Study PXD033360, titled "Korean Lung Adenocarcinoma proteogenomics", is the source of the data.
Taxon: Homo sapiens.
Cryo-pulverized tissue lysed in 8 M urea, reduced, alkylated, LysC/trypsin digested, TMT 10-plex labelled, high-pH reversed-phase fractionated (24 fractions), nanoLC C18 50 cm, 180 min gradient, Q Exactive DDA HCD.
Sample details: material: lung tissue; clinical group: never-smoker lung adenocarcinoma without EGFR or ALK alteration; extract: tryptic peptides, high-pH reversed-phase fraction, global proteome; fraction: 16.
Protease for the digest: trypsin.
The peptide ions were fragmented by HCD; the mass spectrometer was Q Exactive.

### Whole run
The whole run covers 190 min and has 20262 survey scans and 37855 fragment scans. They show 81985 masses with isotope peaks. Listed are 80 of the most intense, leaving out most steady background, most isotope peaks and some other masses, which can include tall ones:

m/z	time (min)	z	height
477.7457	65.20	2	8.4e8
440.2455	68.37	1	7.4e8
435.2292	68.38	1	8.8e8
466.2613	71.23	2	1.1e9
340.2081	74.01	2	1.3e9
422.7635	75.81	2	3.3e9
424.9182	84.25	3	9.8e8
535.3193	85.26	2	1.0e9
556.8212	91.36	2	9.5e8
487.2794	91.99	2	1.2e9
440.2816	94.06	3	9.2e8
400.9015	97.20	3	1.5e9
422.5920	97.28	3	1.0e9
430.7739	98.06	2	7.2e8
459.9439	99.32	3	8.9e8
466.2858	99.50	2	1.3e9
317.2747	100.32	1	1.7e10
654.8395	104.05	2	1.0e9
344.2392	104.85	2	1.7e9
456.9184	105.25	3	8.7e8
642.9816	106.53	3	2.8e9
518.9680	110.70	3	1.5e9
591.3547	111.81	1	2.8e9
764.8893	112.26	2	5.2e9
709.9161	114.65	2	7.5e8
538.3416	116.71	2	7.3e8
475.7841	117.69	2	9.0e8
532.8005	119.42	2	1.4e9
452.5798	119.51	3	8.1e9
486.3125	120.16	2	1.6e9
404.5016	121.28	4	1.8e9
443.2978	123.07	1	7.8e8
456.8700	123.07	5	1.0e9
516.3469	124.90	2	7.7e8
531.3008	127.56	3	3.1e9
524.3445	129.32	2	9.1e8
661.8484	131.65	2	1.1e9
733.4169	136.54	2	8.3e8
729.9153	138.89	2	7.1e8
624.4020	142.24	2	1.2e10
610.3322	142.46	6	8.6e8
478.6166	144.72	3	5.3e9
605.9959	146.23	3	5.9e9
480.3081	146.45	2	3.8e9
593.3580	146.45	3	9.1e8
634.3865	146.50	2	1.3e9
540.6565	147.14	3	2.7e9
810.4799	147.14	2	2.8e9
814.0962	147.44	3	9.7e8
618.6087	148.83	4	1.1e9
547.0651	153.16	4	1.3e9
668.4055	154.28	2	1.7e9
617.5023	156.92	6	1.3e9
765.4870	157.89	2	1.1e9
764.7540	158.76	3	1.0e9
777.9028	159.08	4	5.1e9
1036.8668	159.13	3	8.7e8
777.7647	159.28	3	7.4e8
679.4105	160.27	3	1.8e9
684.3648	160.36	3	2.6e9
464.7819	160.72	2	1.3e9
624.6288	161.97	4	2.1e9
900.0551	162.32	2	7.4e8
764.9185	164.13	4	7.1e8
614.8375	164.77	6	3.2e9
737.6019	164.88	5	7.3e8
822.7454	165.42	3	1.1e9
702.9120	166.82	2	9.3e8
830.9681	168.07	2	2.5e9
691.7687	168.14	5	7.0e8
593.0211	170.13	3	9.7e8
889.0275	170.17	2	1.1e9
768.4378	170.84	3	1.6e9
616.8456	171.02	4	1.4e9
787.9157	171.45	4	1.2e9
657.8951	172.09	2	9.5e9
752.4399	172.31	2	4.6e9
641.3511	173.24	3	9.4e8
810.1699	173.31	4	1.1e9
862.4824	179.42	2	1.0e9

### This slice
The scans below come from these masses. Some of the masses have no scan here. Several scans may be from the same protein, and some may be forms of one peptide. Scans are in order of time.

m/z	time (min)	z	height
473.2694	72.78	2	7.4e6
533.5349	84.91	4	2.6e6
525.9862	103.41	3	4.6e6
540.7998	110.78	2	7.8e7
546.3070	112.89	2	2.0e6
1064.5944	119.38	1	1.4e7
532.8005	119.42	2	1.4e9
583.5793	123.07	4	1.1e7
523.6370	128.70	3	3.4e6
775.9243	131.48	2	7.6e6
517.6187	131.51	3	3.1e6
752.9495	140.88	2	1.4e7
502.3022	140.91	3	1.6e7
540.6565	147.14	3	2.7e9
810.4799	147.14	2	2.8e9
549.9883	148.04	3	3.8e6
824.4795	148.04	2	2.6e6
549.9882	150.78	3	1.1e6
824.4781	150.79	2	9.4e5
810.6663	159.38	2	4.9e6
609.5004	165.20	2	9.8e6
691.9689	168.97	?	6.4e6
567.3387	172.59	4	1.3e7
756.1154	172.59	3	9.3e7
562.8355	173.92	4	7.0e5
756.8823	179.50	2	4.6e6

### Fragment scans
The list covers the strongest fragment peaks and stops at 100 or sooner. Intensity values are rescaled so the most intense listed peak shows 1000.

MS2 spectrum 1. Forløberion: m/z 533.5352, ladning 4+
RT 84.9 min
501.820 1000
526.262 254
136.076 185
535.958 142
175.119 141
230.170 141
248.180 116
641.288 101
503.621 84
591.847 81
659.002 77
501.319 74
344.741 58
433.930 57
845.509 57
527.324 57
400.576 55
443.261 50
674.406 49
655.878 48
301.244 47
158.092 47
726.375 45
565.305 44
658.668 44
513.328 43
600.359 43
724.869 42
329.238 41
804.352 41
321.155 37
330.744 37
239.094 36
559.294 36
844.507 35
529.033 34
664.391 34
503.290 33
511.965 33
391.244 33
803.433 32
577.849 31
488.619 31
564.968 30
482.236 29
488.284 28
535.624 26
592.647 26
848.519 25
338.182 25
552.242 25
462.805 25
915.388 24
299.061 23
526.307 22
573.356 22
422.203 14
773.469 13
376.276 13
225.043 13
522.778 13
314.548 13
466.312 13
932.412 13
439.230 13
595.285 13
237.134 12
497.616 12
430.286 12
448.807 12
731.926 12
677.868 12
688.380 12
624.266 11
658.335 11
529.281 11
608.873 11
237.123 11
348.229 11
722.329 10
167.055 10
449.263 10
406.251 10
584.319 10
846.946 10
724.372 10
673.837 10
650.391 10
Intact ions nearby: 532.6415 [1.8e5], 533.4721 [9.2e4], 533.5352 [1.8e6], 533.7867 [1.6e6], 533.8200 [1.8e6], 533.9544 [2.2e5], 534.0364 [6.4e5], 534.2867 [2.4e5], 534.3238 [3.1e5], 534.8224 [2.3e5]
Leading candidate: (+229.16)-TK(+229.16)PREEQYN(+0.98)STYR (prob. 0.99)
Peaks accounted for: y1 +R at 175.119, y2 +Y at 338.182, y3 +T at 439.230, y4 +S at 526.262, y5 +N(+0.98) at 641.288, y6 +Y at 804.352, y7 +Q at 932.412, y11^2 at 722.329, b2^2 +(+229.16)-TK(+229.16) at 344.741, b4^3 +PR at 314.548, b6^2 +EE at 600.359, b6^3 at 400.576, b7^2 +Q at 664.391, b7^3 at 443.261, b8^3 +Y at 497.616, b9^2 +N(+0.98) at 803.433, b9^3 at 535.958, b10^2 +S at 846.946, b10^3 at 564.968, y1-NH3 at 158.092, y2-NH3 at 321.155, y3-NH3 at 422.203, y5-NH3 at 624.266, y7-NH3 at 915.388, b4-NH3^2 at 462.805, b5-NH3^2 at 527.324, b6-NH3^2 at 591.847, b7-NH3^2 at 655.878, precursor-H2O^4 at 529.033, precursor-NH3^4 at 529.281, immonium Y at 136.076, whole tag at 230.170, b10^3 isotope at 565.305

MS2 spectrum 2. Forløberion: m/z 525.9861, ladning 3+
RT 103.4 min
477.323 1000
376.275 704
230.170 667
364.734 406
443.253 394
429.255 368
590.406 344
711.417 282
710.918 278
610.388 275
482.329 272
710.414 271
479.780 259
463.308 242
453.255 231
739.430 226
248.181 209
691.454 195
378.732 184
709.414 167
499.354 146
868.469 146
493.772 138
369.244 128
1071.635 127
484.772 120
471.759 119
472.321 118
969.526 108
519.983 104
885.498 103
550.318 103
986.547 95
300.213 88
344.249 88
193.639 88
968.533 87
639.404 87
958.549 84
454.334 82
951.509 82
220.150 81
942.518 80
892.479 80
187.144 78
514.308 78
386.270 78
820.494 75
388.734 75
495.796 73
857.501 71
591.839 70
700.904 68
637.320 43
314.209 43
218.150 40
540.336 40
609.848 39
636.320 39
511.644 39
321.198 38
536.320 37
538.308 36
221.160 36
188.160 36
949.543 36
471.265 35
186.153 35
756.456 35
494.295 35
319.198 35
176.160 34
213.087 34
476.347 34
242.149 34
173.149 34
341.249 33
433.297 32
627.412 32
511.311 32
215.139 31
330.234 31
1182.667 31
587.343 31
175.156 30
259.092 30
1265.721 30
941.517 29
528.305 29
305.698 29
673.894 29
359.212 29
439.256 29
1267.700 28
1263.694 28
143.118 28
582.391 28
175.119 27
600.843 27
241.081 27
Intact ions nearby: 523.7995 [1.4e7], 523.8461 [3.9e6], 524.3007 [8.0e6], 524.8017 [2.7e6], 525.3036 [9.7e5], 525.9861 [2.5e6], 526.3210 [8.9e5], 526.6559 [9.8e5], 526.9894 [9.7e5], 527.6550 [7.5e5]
Leading candidate: (+229.16)-RLQEETLTK(+229.16) (prob. 0.99)
Peaks accounted for: y1 +K(+229.16) at 376.275, y2 +T at 477.323, y3 +L at 590.406, y4 +T at 691.454, y5 +E at 820.494, y6 +E at 949.543, b1 +(+229.16)-R at 386.270, b1^2 at 193.639, b2 +L at 499.354, b3 +Q at 627.412, b3^2 at 314.209, b4 +E at 756.456, b4^2 at 378.732, b5 +E at 885.498, b5^2 at 443.253, b6 +T at 986.547, b6^2 at 493.772, b7^2 +L at 550.318, b8^2 +T at 600.843, b2-NH3 at 482.329, b3-NH3 at 610.388, b3-NH3^2 at 305.698, b4-NH3 at 739.430, b5-NH3 at 868.469, b6-H2O at 968.533, b6-NH3 at 969.526, b6-H2O^2 at 484.772, b8-H2O at 1182.667, b8-H2O^2 at 591.839, a5 at 857.501, a6 at 958.549, precursor-H2O^3 at 519.983, int TL-CO at 187.144, int TL at 215.139, int EE-H2O at 241.081, int LQ at 242.149, int EE at 259.092, whole tag at 230.170

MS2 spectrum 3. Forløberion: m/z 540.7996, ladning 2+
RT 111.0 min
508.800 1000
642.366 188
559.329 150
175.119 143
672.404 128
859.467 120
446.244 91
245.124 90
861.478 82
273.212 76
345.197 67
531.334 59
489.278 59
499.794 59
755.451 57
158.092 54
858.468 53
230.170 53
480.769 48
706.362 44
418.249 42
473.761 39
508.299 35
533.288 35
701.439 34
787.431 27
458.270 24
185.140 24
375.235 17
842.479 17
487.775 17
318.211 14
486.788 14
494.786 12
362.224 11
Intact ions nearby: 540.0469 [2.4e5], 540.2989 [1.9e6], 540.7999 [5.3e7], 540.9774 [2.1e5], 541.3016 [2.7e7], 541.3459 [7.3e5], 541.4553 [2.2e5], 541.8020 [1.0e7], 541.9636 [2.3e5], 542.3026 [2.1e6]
Leading candidate: (+229.16)-DTLM(+15.99)ISR (prob. 0.99)
Peaks accounted for: y1 +R at 175.119, y3 +IS at 375.235, b1 +(+229.16)-D at 345.197, b2 +T at 446.244, b3 +L at 559.329, b4 +M(+15.99) at 706.362, y1-NH3 at 158.092, y2-NH3 at 245.124, y4-CH4SO at 458.270, y6-CH4SO at 672.404, b4-CH4SO at 642.366, b5-CH4SO at 755.451, b6-CH4SO at 842.479, a2 at 418.249, a3 at 531.334, precursor-CH4SO^2 at 508.800, whole tag at 230.170

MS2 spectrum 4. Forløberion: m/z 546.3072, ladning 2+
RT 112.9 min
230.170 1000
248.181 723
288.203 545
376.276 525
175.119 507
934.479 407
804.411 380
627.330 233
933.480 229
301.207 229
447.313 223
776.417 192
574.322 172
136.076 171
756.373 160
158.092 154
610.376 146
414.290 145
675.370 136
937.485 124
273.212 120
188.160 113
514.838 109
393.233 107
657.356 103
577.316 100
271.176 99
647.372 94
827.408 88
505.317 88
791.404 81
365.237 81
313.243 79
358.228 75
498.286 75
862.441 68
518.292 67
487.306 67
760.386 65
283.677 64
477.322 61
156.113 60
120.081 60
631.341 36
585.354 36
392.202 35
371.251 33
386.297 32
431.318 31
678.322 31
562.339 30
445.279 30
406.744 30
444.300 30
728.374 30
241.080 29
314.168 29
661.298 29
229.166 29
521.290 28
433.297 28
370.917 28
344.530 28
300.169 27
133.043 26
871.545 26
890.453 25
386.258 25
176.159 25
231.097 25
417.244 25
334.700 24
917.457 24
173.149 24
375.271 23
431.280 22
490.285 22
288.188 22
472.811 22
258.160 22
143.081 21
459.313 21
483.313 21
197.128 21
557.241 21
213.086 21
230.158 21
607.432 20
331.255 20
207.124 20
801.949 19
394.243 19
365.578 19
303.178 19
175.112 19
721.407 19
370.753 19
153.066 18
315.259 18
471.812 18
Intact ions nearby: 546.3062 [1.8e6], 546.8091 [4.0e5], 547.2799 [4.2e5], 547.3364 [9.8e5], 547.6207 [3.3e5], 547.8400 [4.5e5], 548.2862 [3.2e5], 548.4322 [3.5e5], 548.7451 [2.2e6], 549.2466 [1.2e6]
Leading candidate: (+229.16)-ALC(+57.02)TELR (prob. 0.99)
Peaks accounted for: y1 +R at 175.119, y2 +L at 288.203, y3 +E at 417.244, y4 +T at 518.292, y5 +C(+57.02) at 678.322, y6 +L at 791.404, b1 +(+229.16)-A at 301.207, b2 +L at 414.290, b3 +C(+57.02) at 574.322, b4 +T at 675.370, b5 +E at 804.411, y1-NH3 at 158.092, y2-NH3 at 271.176, y5-NH3 at 661.298, b4-H2O at 657.356, a1 at 273.212, a2 at 386.297, a4 at 647.372, a5 at 776.417, immonium C(cam) at 133.043, whole tag at 230.170

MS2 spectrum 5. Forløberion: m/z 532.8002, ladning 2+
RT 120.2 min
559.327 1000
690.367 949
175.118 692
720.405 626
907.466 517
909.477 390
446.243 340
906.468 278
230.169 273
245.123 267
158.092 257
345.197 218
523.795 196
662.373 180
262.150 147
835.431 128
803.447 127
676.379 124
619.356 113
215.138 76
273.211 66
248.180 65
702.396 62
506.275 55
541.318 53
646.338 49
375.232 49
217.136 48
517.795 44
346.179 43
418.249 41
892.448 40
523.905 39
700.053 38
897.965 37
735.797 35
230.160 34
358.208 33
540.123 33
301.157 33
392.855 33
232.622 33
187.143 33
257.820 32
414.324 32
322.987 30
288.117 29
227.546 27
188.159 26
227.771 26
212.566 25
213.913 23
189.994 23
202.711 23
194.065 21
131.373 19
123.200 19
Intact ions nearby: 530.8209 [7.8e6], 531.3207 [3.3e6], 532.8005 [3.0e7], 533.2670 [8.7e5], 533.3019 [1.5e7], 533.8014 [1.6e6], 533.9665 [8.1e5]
Relative to scan 3, the neutral mass is about 16.00 Da lighter. The peaks in common include scan 3's b1, b2, b3, y1 and y3. Shifted by that mass: scan 3's b4 to 690.367.
Leading candidate: (+229.16)-DTLMISR (prob. 0.99)
Peaks accounted for: y1 +R at 175.118, y2 +S at 262.150, y3 +I at 375.232, y4 +M at 506.275, y5 +L at 619.356, y6 +T at 720.405, b1 +(+229.16)-D at 345.197, b2 +T at 446.243, b3 +L at 559.327, b4 +M at 690.367, b5 +I at 803.447, y1-NH3 at 158.092, y2-NH3 at 245.123, y3-NH3 at 358.208, y6-H2O at 702.396, b3-H2O at 541.318, a2 at 418.249, a4 at 662.373, precursor-H2O^2 at 523.795, int TL-CO at 187.143, int TL at 215.138, int TLM at 346.179, whole tag at 230.169

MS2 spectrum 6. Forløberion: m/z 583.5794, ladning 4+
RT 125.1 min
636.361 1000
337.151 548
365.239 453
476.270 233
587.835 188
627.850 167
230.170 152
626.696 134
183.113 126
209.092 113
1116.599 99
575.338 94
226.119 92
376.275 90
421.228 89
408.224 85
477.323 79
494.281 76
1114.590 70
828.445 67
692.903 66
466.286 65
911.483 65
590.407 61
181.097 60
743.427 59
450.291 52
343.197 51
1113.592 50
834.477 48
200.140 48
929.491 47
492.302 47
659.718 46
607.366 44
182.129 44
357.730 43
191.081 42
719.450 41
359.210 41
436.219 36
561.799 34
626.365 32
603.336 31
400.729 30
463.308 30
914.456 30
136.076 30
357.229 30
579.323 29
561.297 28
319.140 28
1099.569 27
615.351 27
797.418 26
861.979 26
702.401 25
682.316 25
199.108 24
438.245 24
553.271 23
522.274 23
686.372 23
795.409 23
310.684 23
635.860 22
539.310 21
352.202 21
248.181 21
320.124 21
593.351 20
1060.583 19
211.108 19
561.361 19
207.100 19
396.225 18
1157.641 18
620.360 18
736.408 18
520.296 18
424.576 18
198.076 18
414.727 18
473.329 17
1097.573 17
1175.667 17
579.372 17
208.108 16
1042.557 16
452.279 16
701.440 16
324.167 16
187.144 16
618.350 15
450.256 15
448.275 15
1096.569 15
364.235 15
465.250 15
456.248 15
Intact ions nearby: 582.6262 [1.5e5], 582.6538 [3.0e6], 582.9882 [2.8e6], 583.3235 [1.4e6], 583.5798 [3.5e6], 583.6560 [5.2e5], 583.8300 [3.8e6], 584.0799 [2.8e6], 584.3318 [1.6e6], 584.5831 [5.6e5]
Leading candidate: (+229.16)-EPQVYTLPPSRDELTK(+229.16) (prob. 0.99)
Peaks accounted for: y1 +K(+229.16) at 376.275, y2 +T at 477.323, y3 +L at 590.407, y4 +E at 719.450, y5 +D at 834.477, y7^2 +SR at 539.310, y8^2 +P at 587.835, y9^2 +P at 636.361, y9^3 at 424.576, y10^2 +L at 692.903, y11^2 +T at 743.427, b1 +(+229.16)-E at 359.210, b7 at 1060.583, b8 +P at 1157.641, y4-H2O at 701.440, y9-NH3^2 at 627.850, b5-H2O at 828.445, b6-H2O at 929.491, precursor-NH3^4 at 579.323, int PPSR at 438.245, int PPSRD at 553.271, int PPSRDE at 682.316, immonium Y at 136.076, whole tag at 230.170

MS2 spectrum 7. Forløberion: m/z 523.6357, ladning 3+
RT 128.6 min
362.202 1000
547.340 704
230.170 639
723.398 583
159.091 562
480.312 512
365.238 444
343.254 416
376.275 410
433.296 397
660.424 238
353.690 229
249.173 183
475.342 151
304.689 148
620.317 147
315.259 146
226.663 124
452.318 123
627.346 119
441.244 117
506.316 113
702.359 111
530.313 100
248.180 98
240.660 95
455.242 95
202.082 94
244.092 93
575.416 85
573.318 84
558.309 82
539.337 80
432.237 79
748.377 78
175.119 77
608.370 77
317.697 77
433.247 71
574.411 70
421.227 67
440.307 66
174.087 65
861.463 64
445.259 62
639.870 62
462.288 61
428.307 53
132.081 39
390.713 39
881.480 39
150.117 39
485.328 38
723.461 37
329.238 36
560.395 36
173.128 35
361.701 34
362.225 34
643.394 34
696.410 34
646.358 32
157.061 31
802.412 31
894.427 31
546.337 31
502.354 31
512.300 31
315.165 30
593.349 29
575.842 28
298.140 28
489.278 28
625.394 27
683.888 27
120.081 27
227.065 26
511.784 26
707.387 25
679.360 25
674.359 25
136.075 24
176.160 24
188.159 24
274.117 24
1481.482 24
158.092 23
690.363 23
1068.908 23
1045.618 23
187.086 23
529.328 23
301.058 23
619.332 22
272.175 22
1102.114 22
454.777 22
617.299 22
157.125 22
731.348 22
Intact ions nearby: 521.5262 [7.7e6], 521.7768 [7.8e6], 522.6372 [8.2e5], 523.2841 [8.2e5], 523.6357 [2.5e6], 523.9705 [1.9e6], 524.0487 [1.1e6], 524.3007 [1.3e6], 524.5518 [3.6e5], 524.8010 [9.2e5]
Leading candidate: (+229.16)-LHQDWLNGK(+229.16) (prob. 0.99)
Peaks accounted for: y1 +K(+229.16) at 376.275, y2 +G at 433.296, y3 +N at 547.340, y4 +L at 660.424, b1 +(+229.16)-L at 343.254, b2 +H at 480.312, b2^2 at 240.660, b3 +Q at 608.370, b3^2 at 304.689, b4 +D at 723.398, b4^2 at 362.202, b5^2 +W at 455.242, b6^2 +L at 511.784, y3-H2O at 529.328, y3-NH3 at 530.313, y4-NH3 at 643.394, b4-NH3^2 at 353.690, a1 at 315.259, a2 at 452.318, int QD at 244.092, immonium W at 159.091, whole tag at 230.170

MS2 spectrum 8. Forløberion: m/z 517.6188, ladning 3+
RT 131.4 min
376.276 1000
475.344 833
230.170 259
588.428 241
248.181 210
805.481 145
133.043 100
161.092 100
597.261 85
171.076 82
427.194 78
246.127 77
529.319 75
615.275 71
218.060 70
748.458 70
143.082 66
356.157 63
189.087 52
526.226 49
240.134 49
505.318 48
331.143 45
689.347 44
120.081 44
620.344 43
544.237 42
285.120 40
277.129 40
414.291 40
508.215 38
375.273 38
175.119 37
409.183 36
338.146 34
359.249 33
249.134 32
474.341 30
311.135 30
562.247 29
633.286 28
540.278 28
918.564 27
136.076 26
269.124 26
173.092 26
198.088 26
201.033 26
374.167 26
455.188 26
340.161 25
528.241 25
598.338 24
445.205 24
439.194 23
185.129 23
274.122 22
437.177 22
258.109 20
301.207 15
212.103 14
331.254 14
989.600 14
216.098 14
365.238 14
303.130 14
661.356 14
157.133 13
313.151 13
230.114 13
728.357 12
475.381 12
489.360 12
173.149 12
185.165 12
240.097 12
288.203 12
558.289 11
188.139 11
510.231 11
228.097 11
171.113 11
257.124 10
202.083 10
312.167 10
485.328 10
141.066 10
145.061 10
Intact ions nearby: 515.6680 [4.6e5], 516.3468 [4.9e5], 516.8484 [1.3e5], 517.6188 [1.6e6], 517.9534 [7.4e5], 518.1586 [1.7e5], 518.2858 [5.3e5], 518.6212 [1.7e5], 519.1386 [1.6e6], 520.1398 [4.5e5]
Leading candidate: STSGGTAALGC(+57.02)LVK(+229.16) (prob. 0.99)
Peaks accounted for: y1 +K(+229.16) at 376.276, y2 +V at 475.344, y3 +L at 588.428, y4 +C(+57.02) at 748.458, y5 +G at 805.481, y6 +L at 918.564, y7 +A at 989.600, b2 +ST at 189.087, b7 at 562.247, b8 +A at 633.286, y1-NH3 at 359.249, b2-H2O at 171.076, b3-H2O at 258.109, b7-H2O at 544.237, b8-H2O at 615.275, b9-H2O at 728.357, a2 at 161.092, int AA at 143.082, int SG at 145.061, int AL-CO at 157.133, int LG at 171.113, int TA at 173.092, int AL at 185.129, int GGT-H2O at 198.088, int SGG at 202.083, int GTA-H2O at 212.103, int GGT at 216.098, int GC(+57.02) at 218.060, int GTA at 230.114, int C(+57.02)L-CO at 246.127, int C(+57.02)L at 274.122, int TSGG at 303.130, int LGC(+57.02) at 331.143, immonium C(cam) at 133.043, whole tag at 230.170

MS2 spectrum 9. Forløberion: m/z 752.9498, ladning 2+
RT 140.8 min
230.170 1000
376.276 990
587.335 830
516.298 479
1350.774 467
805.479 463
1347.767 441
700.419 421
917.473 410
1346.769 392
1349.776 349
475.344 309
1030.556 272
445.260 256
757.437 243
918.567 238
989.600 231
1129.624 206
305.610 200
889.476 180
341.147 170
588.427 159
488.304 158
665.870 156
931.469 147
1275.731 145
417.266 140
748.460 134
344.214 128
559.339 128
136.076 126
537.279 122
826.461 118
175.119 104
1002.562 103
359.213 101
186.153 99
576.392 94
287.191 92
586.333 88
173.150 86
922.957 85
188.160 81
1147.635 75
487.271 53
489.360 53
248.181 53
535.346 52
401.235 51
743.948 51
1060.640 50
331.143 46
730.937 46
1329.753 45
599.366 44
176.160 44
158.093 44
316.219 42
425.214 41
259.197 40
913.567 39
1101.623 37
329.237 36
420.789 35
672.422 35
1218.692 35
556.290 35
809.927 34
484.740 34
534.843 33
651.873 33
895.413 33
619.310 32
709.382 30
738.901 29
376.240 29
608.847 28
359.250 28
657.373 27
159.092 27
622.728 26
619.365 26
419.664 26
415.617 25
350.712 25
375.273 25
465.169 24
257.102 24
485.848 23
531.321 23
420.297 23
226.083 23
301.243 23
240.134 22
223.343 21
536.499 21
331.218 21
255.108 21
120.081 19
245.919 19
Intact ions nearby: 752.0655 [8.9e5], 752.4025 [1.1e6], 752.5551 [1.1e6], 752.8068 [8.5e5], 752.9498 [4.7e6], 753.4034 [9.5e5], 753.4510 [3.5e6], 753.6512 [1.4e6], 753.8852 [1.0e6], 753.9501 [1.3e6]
Against scan 8, the neutral mass is about 45.95 Da lighter. The peaks in common include that scan's y1, y2, y3, y4, y5, y6 and y7. Moved by the same mass: that scan's b7 to 516.298 (b4 here), b8 to 587.335 (b5 here).
Leading candidate: (+229.16)-GGTAALGC(+57.02)LVK(+229.16) (prob. 0.99)
Peaks accounted for: y1 +K(+229.16) at 376.276, y2 +V at 475.344, y3 +L at 588.427, y4 +C(+57.02) at 748.460, y5 +G at 805.479, y6 +L at 918.567, y7 +A at 989.600, y8 +A at 1060.640, b1 +(+229.16)-G at 287.191, b2 +G at 344.214, b3 +T at 445.260, b4 +A at 516.298, b5 +A at 587.335, b6 +L at 700.419, b7 +G at 757.437, b8 +C(+57.02) at 917.473, b9 +L at 1030.556, b10 +V at 1129.624, y1-NH3 at 359.250, a1 at 259.197, a2 at 316.219, a3 at 417.266, a4 at 488.304, a5 at 559.339, a6 at 672.422, a8 at 889.476, a9 at 1002.562, a10 at 1101.623, precursor-H2O^2 at 743.948, int LGC(+57.02) at 331.143, whole tag at 230.170

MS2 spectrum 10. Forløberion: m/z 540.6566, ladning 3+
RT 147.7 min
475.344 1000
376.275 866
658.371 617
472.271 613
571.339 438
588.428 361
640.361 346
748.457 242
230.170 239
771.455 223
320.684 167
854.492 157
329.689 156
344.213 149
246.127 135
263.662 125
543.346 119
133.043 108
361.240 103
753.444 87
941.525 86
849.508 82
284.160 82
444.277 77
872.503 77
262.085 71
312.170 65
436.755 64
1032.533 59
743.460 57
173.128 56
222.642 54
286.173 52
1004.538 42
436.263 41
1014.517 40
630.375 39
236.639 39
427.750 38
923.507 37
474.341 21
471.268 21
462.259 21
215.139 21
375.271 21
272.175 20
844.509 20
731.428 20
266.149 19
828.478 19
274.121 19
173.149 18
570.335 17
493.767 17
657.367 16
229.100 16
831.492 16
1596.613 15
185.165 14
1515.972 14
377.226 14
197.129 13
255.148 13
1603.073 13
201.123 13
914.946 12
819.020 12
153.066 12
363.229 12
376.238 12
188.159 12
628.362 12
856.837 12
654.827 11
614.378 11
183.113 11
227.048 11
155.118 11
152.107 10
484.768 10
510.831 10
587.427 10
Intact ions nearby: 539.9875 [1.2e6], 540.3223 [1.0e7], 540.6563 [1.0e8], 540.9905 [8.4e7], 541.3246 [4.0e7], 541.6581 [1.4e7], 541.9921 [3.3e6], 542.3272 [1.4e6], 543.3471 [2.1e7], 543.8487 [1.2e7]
Leading candidate: (+229.16)-NQVSLTC(+57.02)LVK(+229.16) (prob. 0.99)
Peaks accounted for: y1 +K(+229.16) at 376.275, y2 +V at 475.344, y3 +L at 588.428, y4 +C(+57.02) at 748.457, y5 +T at 849.508, b1 +(+229.16)-N at 344.213, b2 +Q at 472.271, b3 +V at 571.339, b4 +S at 658.371, b5 +L at 771.455, b6 +T at 872.503, b7 +C(+57.02) at 1032.533, y4-NH3 at 731.428, y5-H2O at 831.492, b4-H2O at 640.361, b5-H2O at 753.444, b6-H2O at 854.492, b7-H2O at 1014.517, a2 at 444.277, a3 at 543.346, a4 at 630.375, a5 at 743.460, a6 at 844.509, a7 at 1004.538, int SL-CO at 173.128, int SL-H2O at 183.113, int LT-H2O at 197.129, int SL at 201.123, int LT at 215.139, int C(+57.02)L-CO at 246.127, int TC(+57.02) at 262.085, int C(+57.02)L at 274.121, immonium C(cam) at 133.043, whole tag at 230.170

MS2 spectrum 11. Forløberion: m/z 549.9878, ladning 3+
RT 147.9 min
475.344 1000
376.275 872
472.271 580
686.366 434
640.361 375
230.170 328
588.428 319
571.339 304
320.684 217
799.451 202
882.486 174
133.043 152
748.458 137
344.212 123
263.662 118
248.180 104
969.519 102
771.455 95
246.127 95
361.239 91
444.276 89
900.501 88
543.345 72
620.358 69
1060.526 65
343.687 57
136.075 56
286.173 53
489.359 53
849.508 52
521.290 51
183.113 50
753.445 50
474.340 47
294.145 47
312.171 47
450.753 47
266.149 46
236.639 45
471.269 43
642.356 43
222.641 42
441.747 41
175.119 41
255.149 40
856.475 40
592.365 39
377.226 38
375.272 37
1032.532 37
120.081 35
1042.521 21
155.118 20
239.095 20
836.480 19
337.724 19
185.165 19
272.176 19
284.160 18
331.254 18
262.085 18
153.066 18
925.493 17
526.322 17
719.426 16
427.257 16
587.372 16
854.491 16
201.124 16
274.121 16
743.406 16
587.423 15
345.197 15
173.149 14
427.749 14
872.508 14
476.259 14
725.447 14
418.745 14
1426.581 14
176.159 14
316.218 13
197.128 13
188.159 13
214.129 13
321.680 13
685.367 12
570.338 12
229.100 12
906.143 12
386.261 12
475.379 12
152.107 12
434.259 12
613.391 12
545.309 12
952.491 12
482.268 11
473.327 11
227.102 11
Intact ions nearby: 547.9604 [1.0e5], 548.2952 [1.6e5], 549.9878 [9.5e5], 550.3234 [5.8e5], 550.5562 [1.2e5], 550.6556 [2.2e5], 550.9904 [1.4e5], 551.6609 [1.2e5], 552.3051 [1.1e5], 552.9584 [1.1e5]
Relative to scan 10, the neutral mass is about 27.99 Da heavier. Recurring here: that scan's b1, b2, b3, y1, y2, y3, y4 and y5. Shifted by that mass: scan 10's b4 to 686.366, b5 to 799.451, b6 to 900.501, b7 to 1060.526.
Leading candidate: (+229.16)-NQVS(+27.99)LTC(+57.02)LVK(+229.16) (prob. 0.90)
Peaks accounted for: y1 +K(+229.16) at 376.275, y2 +V at 475.344, y3 +L at 588.428, y4 +C(+57.02) at 748.458, y5 +T at 849.508, b1 +(+229.16)-N at 344.212, b2 +Q at 472.271, b3 +V at 571.339, b4 +S(+27.99) at 686.366, b5 +L at 799.451, b6 +T at 900.501, b7 +C(+57.02) at 1060.526, b6-H2O at 882.486, b7-H2O at 1042.521, a1 at 316.218, a2 at 444.276, a3 at 543.345, a5 at 771.455, a6 at 872.508, a7 at 1032.532, int C(+57.02)L-CO at 246.127, int TC(+57.02) at 262.085, int C(+57.02)L at 274.121, immonium C(cam) at 133.043, whole tag at 230.170

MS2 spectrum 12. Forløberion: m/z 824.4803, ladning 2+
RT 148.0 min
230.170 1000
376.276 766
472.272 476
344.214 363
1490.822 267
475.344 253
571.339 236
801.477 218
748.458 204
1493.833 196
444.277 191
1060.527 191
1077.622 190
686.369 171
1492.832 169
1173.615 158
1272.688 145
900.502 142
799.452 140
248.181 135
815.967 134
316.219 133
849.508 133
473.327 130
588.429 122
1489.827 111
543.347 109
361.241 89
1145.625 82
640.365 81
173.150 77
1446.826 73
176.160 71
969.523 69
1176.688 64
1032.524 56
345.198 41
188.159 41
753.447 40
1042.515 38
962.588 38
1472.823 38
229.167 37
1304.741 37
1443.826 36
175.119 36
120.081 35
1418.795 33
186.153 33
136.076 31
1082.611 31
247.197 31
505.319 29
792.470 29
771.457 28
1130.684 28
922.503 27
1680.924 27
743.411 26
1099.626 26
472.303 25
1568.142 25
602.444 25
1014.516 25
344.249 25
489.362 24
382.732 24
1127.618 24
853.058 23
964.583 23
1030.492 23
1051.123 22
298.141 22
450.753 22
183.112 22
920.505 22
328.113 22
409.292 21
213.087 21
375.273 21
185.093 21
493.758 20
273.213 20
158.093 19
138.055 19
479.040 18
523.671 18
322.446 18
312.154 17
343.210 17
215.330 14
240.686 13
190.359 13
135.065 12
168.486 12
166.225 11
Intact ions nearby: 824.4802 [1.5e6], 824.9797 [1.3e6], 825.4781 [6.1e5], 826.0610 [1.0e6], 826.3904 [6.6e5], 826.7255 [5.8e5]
Same neutral mass as scan 11, at another charge and at about the same time. Recurring here: that scan's b5, b6, b7, y1, y2, y3, y4 and y5.
Leading candidate: (+229.16)-NQVS(+27.99)LTC(+57.02)LVK(+229.16) (prob. 0.90)
Peaks accounted for: y1 +K(+229.16) at 376.276, y2 +V at 475.344, y3 +L at 588.429, y4 +C(+57.02) at 748.458, y5 +T at 849.508, y6 +L at 962.588, y7 +S(+27.99) at 1077.622, y8 +V at 1176.688, y9 +Q at 1304.741, b1 +(+229.16)-N at 344.214, b2 +Q at 472.272, b3 +V at 571.339, b4 +S(+27.99) at 686.369, b5 +L at 799.452, b6 +T at 900.502, b7 +C(+57.02) at 1060.527, b8 +L at 1173.615, b9 +V at 1272.688, b7-H2O at 1042.515, a1 at 316.219, a2 at 444.277, a3 at 543.347, a5 at 771.457, a8 at 1145.625, precursor-NH3^2 at 815.967, whole tag at 230.170

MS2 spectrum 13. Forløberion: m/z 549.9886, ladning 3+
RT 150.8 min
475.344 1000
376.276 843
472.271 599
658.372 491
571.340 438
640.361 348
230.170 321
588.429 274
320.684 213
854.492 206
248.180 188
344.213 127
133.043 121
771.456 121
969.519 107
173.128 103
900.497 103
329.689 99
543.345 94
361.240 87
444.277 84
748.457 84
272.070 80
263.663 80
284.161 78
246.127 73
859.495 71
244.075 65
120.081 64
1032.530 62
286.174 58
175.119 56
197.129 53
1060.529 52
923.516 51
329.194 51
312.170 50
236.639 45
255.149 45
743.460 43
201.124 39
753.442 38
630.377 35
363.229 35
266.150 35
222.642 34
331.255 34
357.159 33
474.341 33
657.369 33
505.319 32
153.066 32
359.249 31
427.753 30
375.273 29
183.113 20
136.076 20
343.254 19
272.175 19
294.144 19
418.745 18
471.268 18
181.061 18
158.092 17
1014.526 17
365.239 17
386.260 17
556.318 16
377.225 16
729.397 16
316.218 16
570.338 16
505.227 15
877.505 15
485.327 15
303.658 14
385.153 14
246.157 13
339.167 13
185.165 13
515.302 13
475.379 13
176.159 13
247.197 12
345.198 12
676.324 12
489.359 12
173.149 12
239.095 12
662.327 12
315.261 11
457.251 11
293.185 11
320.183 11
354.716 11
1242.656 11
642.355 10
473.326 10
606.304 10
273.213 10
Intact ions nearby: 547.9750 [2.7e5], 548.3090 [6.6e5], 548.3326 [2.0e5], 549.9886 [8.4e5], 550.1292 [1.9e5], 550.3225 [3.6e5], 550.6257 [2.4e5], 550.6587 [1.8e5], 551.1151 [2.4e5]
The same neutral mass as scan 12, at another charge, but 3 min later. A modification may sit on another residue here, which would move the fragments between the two sites. Shared peaks include scan 12's b2, b3, b6, b7, y1, y2, y3 and y4.
Leading candidate: (+229.16)-NQVSLT(+27.99)C(+57.02)LVK(+229.16) (prob. 0.90)
Peaks accounted for: y1 +K(+229.16) at 376.276, y2 +V at 475.344, y3 +L at 588.429, y4 +C(+57.02) at 748.457, y5 +T(+27.99) at 877.505, b1 +(+229.16)-N at 344.213, b2 +Q at 472.271, b3 +V at 571.340, b4 +S at 658.372, b5 +L at 771.456, b6 +T(+27.99) at 900.497, b7 +C(+57.02) at 1060.529, y1-NH3 at 359.249, y5-H2O at 859.495, b4-H2O at 640.361, b5-H2O at 753.442, a1 at 316.218, a2 at 444.277, a3 at 543.345, a4 at 630.377, a5 at 743.460, a7 at 1032.530, int SL-CO at 173.128, int SL-H2O at 183.113, int SL at 201.124, immonium C(cam) at 133.043, whole tag at 230.170

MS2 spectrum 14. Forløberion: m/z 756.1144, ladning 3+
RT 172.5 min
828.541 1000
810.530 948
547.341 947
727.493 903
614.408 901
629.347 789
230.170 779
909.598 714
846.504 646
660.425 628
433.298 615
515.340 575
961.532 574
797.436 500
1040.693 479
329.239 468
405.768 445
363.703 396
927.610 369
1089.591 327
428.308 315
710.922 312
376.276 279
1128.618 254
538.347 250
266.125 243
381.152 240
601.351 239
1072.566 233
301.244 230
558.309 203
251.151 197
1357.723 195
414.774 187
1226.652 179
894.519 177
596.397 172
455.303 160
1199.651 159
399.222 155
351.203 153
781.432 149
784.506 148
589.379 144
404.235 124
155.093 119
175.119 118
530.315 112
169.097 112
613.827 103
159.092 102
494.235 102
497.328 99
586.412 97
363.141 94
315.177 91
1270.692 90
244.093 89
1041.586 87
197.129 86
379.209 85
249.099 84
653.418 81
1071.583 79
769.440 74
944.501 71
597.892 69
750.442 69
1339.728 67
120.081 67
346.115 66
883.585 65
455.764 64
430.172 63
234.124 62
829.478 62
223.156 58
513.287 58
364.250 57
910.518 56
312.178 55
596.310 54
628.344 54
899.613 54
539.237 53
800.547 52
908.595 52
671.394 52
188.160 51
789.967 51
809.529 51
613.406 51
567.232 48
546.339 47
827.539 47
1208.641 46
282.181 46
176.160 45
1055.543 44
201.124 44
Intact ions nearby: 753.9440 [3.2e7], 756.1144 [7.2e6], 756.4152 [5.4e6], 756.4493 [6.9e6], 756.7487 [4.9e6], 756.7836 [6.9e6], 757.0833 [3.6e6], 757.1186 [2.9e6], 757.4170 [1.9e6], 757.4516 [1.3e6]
Against scan 7, this peptide measures about 697.44 Da heavier. Shared peaks include scan 7's y1, y2, y3 and y4. Shifted by that mass, divided by the ion's charge: that scan's b1 to 1040.693 (b8 here), b2^2 to 589.379 (b9^2 here), b4^2 to 710.922 (b11^2 here).
Leading candidate: (+229.16)-VVSVLTVLHQDWLNGK(+229.16) (prob. 0.99)
Peaks accounted for: y1 +K(+229.16) at 376.276, y2 +G at 433.298, y3 +N at 547.341, y4 +L at 660.425, y5 +W at 846.504, y6 +D at 961.532, y7 +Q at 1089.591, y8 +H at 1226.652, y8^2 at 613.827, y9 +L at 1339.728, b1 +(+229.16)-V at 329.239, b2 +V at 428.308, b3 +S at 515.340, b4 +V at 614.408, b5 +L at 727.493, b6 +T at 828.541, b7 +V at 927.610, b8 +L at 1040.693, b9^2 +H at 589.379, b11^2 +QD at 710.922, y3-NH3 at 530.315, y5-NH3 at 829.478, y6-NH3 at 944.501, y7-H2O at 1071.583, y7-NH3 at 1072.566, y8-H2O at 1208.641, b3-H2O at 497.328, b4-H2O at 596.397, b6-H2O at 810.530, b7-H2O at 909.598, a1 at 301.244, a4 at 586.412, a6 at 800.547, a7 at 899.613, precursor-NH3^3 at 750.442, int TV at 201.124, int LH-CO at 223.156, int QD at 244.093, int LH at 251.151, int HQ at 266.125, int LHQ at 379.209, int HQD at 381.152, int QDW at 430.172, int LHQD at 494.235, int HQDW at 567.232, immonium W at 159.092, whole tag at 230.170

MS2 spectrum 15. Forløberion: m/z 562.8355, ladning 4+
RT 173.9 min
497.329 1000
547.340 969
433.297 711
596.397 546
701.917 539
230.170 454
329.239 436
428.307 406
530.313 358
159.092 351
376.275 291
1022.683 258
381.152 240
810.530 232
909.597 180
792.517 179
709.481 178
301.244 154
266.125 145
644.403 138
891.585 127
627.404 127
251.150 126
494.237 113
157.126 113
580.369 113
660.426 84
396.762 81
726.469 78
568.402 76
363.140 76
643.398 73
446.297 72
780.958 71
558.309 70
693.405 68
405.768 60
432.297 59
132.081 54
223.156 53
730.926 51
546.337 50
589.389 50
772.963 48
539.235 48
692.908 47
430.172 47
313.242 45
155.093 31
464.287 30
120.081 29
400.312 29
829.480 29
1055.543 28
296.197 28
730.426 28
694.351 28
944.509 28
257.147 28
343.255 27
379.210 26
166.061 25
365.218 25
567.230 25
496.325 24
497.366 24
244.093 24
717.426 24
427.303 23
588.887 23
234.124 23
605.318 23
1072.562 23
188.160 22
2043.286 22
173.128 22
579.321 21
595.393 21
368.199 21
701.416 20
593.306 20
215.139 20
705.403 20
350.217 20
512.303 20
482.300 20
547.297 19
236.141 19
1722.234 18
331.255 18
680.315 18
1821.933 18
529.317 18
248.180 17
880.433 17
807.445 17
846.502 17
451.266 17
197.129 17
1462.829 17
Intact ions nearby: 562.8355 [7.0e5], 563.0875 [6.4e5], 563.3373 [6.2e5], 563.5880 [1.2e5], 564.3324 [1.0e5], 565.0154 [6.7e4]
Relative to scan 14, the neutral mass is about 18.01 Da lighter. The peaks in common include that scan's b1, b2, y1, y2, y3, y4 and y5. Shifted by that mass: that scan's b3 to 497.329, b4 to 596.397, b5 to 709.481, b6 to 810.530, b7 to 909.597.
Leading candidate: (+229.16)-VVS(-18.01)VLTVLHQDWLNGK(+229.16) (prob. 0.90)
Peaks accounted for: y1 +K(+229.16) at 376.275, y2 +G at 433.297, y3 +N at 547.340, y4 +L at 660.426, y5 +W at 846.502, b1 +(+229.16)-V at 329.239, b2 +V at 428.307, b3 +S(-18.01) at 497.329, b4 +V at 596.397, b5 +L at 709.481, b6 +T at 810.530, b7 +V at 909.597, b8 +L at 1022.683, b9^2 +H at 580.369, b10^2 +Q at 644.403, b11^2 +D at 701.917, y3-NH3 at 530.313, y4-NH3 at 643.398, y5-NH3 at 829.480, y6-NH3 at 944.509, y7-NH3 at 1072.562, y8-NH3^2 at 605.318, b6-H2O at 792.517, b7-H2O at 891.585, b11-H2O^2 at 692.908, b11-NH3^2 at 693.405, a1 at 301.244, a2 at 400.312, a4 at 568.402, int LT-H2O at 197.129, int LT at 215.139, int LH-CO at 223.156, int QD at 244.093, int LH at 251.150, int HQ at 266.125, int VLH at 350.217, int LHQ at 379.210, int HQD at 381.152, int QDW at 430.172, int TVLH at 451.266, int LHQD at 494.237, int HQDW at 567.230, immonium W at 159.092, whole tag at 230.170

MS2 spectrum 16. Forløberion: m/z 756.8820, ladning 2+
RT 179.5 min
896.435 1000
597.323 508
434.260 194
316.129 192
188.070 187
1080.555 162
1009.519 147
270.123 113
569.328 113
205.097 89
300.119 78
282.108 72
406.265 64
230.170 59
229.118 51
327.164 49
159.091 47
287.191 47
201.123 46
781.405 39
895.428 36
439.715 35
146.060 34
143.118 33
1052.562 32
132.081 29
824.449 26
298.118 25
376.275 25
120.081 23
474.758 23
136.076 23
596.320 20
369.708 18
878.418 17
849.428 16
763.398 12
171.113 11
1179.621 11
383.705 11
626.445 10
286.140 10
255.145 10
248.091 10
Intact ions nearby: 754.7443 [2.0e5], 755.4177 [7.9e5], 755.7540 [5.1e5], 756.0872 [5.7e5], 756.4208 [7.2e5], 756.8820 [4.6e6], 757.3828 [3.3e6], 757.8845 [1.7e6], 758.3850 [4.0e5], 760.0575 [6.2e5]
Leading candidate: (+229.16)-GFYPSDIAVEW (prob. 0.99)
Peaks accounted for: y1 +W at 205.097, b1 +(+229.16)-G at 287.191, b2 +F at 434.260, b3 +Y at 597.323, b5 +PS at 781.405, b6 +D at 896.435, b7 +I at 1009.519, b8 +A at 1080.555, b9 +V at 1179.621, y2-H2O at 316.129, b5-H2O at 763.398, b6-H2O at 878.418, a2 at 406.265, a3 at 569.328, a8 at 1052.562, int AV-CO at 143.118, int AV at 171.113, int DI-CO at 201.123, int DI at 229.118, int PSD-H2O at 282.108, int PSD at 300.119, immonium F at 120.081, immonium Y at 136.076, immonium W at 159.091, whole tag at 230.170

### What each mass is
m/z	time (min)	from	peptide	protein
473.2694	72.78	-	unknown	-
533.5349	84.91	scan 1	(+229.16)-TK(+229.16)PREEQYN(+0.98)STYR	Immunoglobulin gamma-1 heavy chain (P0DOX5) (or a close relative)
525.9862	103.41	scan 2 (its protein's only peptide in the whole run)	(+229.16)-RLQEETLTK(+229.16)	KHDRBS3 (rests on one peptide)
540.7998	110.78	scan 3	(+229.16)-DTLM(+15.99)ISR	Immunoglobulin gamma-1 heavy chain (P0DOX5) (or a close relative)
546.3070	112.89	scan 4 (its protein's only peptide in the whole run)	(+229.16)-ALC(+57.02)TELR	RASEF (rests on one peptide)
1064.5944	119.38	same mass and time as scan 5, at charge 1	(+229.16)-DTLMISR	Immunoglobulin gamma-1 heavy chain (P0DOX5) (or a close relative)
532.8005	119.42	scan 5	(+229.16)-DTLMISR	Immunoglobulin gamma-1 heavy chain (P0DOX5) (or a close relative)
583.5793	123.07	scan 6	(+229.16)-EPQVYTLPPSRDELTK(+229.16)	Immunoglobulin gamma-1 heavy chain (P0DOX5) (or a close relative)
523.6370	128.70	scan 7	(+229.16)-LHQDWLNGK(+229.16)	Immunoglobulin gamma-1 heavy chain (P0DOX5) (or a close relative)
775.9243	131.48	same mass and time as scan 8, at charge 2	STSGGTAALGC(+57.02)LVK(+229.16)	Immunoglobulin gamma-1 heavy chain (P0DOX5) (or a close relative)
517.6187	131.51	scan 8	STSGGTAALGC(+57.02)LVK(+229.16)	Immunoglobulin gamma-1 heavy chain (P0DOX5) (or a close relative)
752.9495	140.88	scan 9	(+229.16)-GGTAALGC(+57.02)LVK(+229.16)	Immunoglobulin gamma-1 heavy chain (P0DOX5) (or a close relative)
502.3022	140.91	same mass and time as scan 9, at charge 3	(+229.16)-GGTAALGC(+57.02)LVK(+229.16)	Immunoglobulin gamma-1 heavy chain (P0DOX5) (or a close relative)
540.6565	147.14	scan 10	(+229.16)-NQVSLTC(+57.02)LVK(+229.16)	Immunoglobulin gamma-1 heavy chain (P0DOX5) (or a close relative)
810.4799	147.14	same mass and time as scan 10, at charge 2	(+229.16)-NQVSLTC(+57.02)LVK(+229.16)	Immunoglobulin gamma-1 heavy chain (P0DOX5) (or a close relative)
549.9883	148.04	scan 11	(+229.16)-NQVS(+27.99)LTC(+57.02)LVK(+229.16)	Immunoglobulin gamma-1 heavy chain (P0DOX5) (or a close relative)
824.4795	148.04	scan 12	(+229.16)-NQVS(+27.99)LTC(+57.02)LVK(+229.16)	Immunoglobulin gamma-1 heavy chain (P0DOX5) (or a close relative)
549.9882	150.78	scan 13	(+229.16)-NQVSLT(+27.99)C(+57.02)LVK(+229.16)	Immunoglobulin gamma-1 heavy chain (P0DOX5) (or a close relative)
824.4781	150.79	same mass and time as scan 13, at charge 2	(+229.16)-NQVSLT(+27.99)C(+57.02)LVK(+229.16)	Immunoglobulin gamma-1 heavy chain (P0DOX5) (or a close relative)
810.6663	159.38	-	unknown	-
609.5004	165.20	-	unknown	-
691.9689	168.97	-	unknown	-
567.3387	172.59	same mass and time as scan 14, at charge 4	(+229.16)-VVSVLTVLHQDWLNGK(+229.16)	Immunoglobulin gamma-1 heavy chain (P0DOX5) (or a close relative)
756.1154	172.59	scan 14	(+229.16)-VVSVLTVLHQDWLNGK(+229.16)	Immunoglobulin gamma-1 heavy chain (P0DOX5) (or a close relative)
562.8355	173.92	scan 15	(+229.16)-VVS(-18.01)VLTVLHQDWLNGK(+229.16)	Immunoglobulin gamma-1 heavy chain (P0DOX5) (or a close relative)
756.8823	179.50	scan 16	(+229.16)-GFYPSDIAVEW	Immunoglobulin gamma-1 heavy chain (P0DOX5) (or a close relative)

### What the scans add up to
- Scans 1, 3, 5, 6, 7, 8, 9, 10, 11, 12, 13, 14, 15 and 16: 9 peptides of Immunoglobulin gamma-1 heavy chain (P0DOX5). These scans cover residues 136-149, 251-257, 291-319 and 347-383 of its 449 residues. Each could also come from a close relative.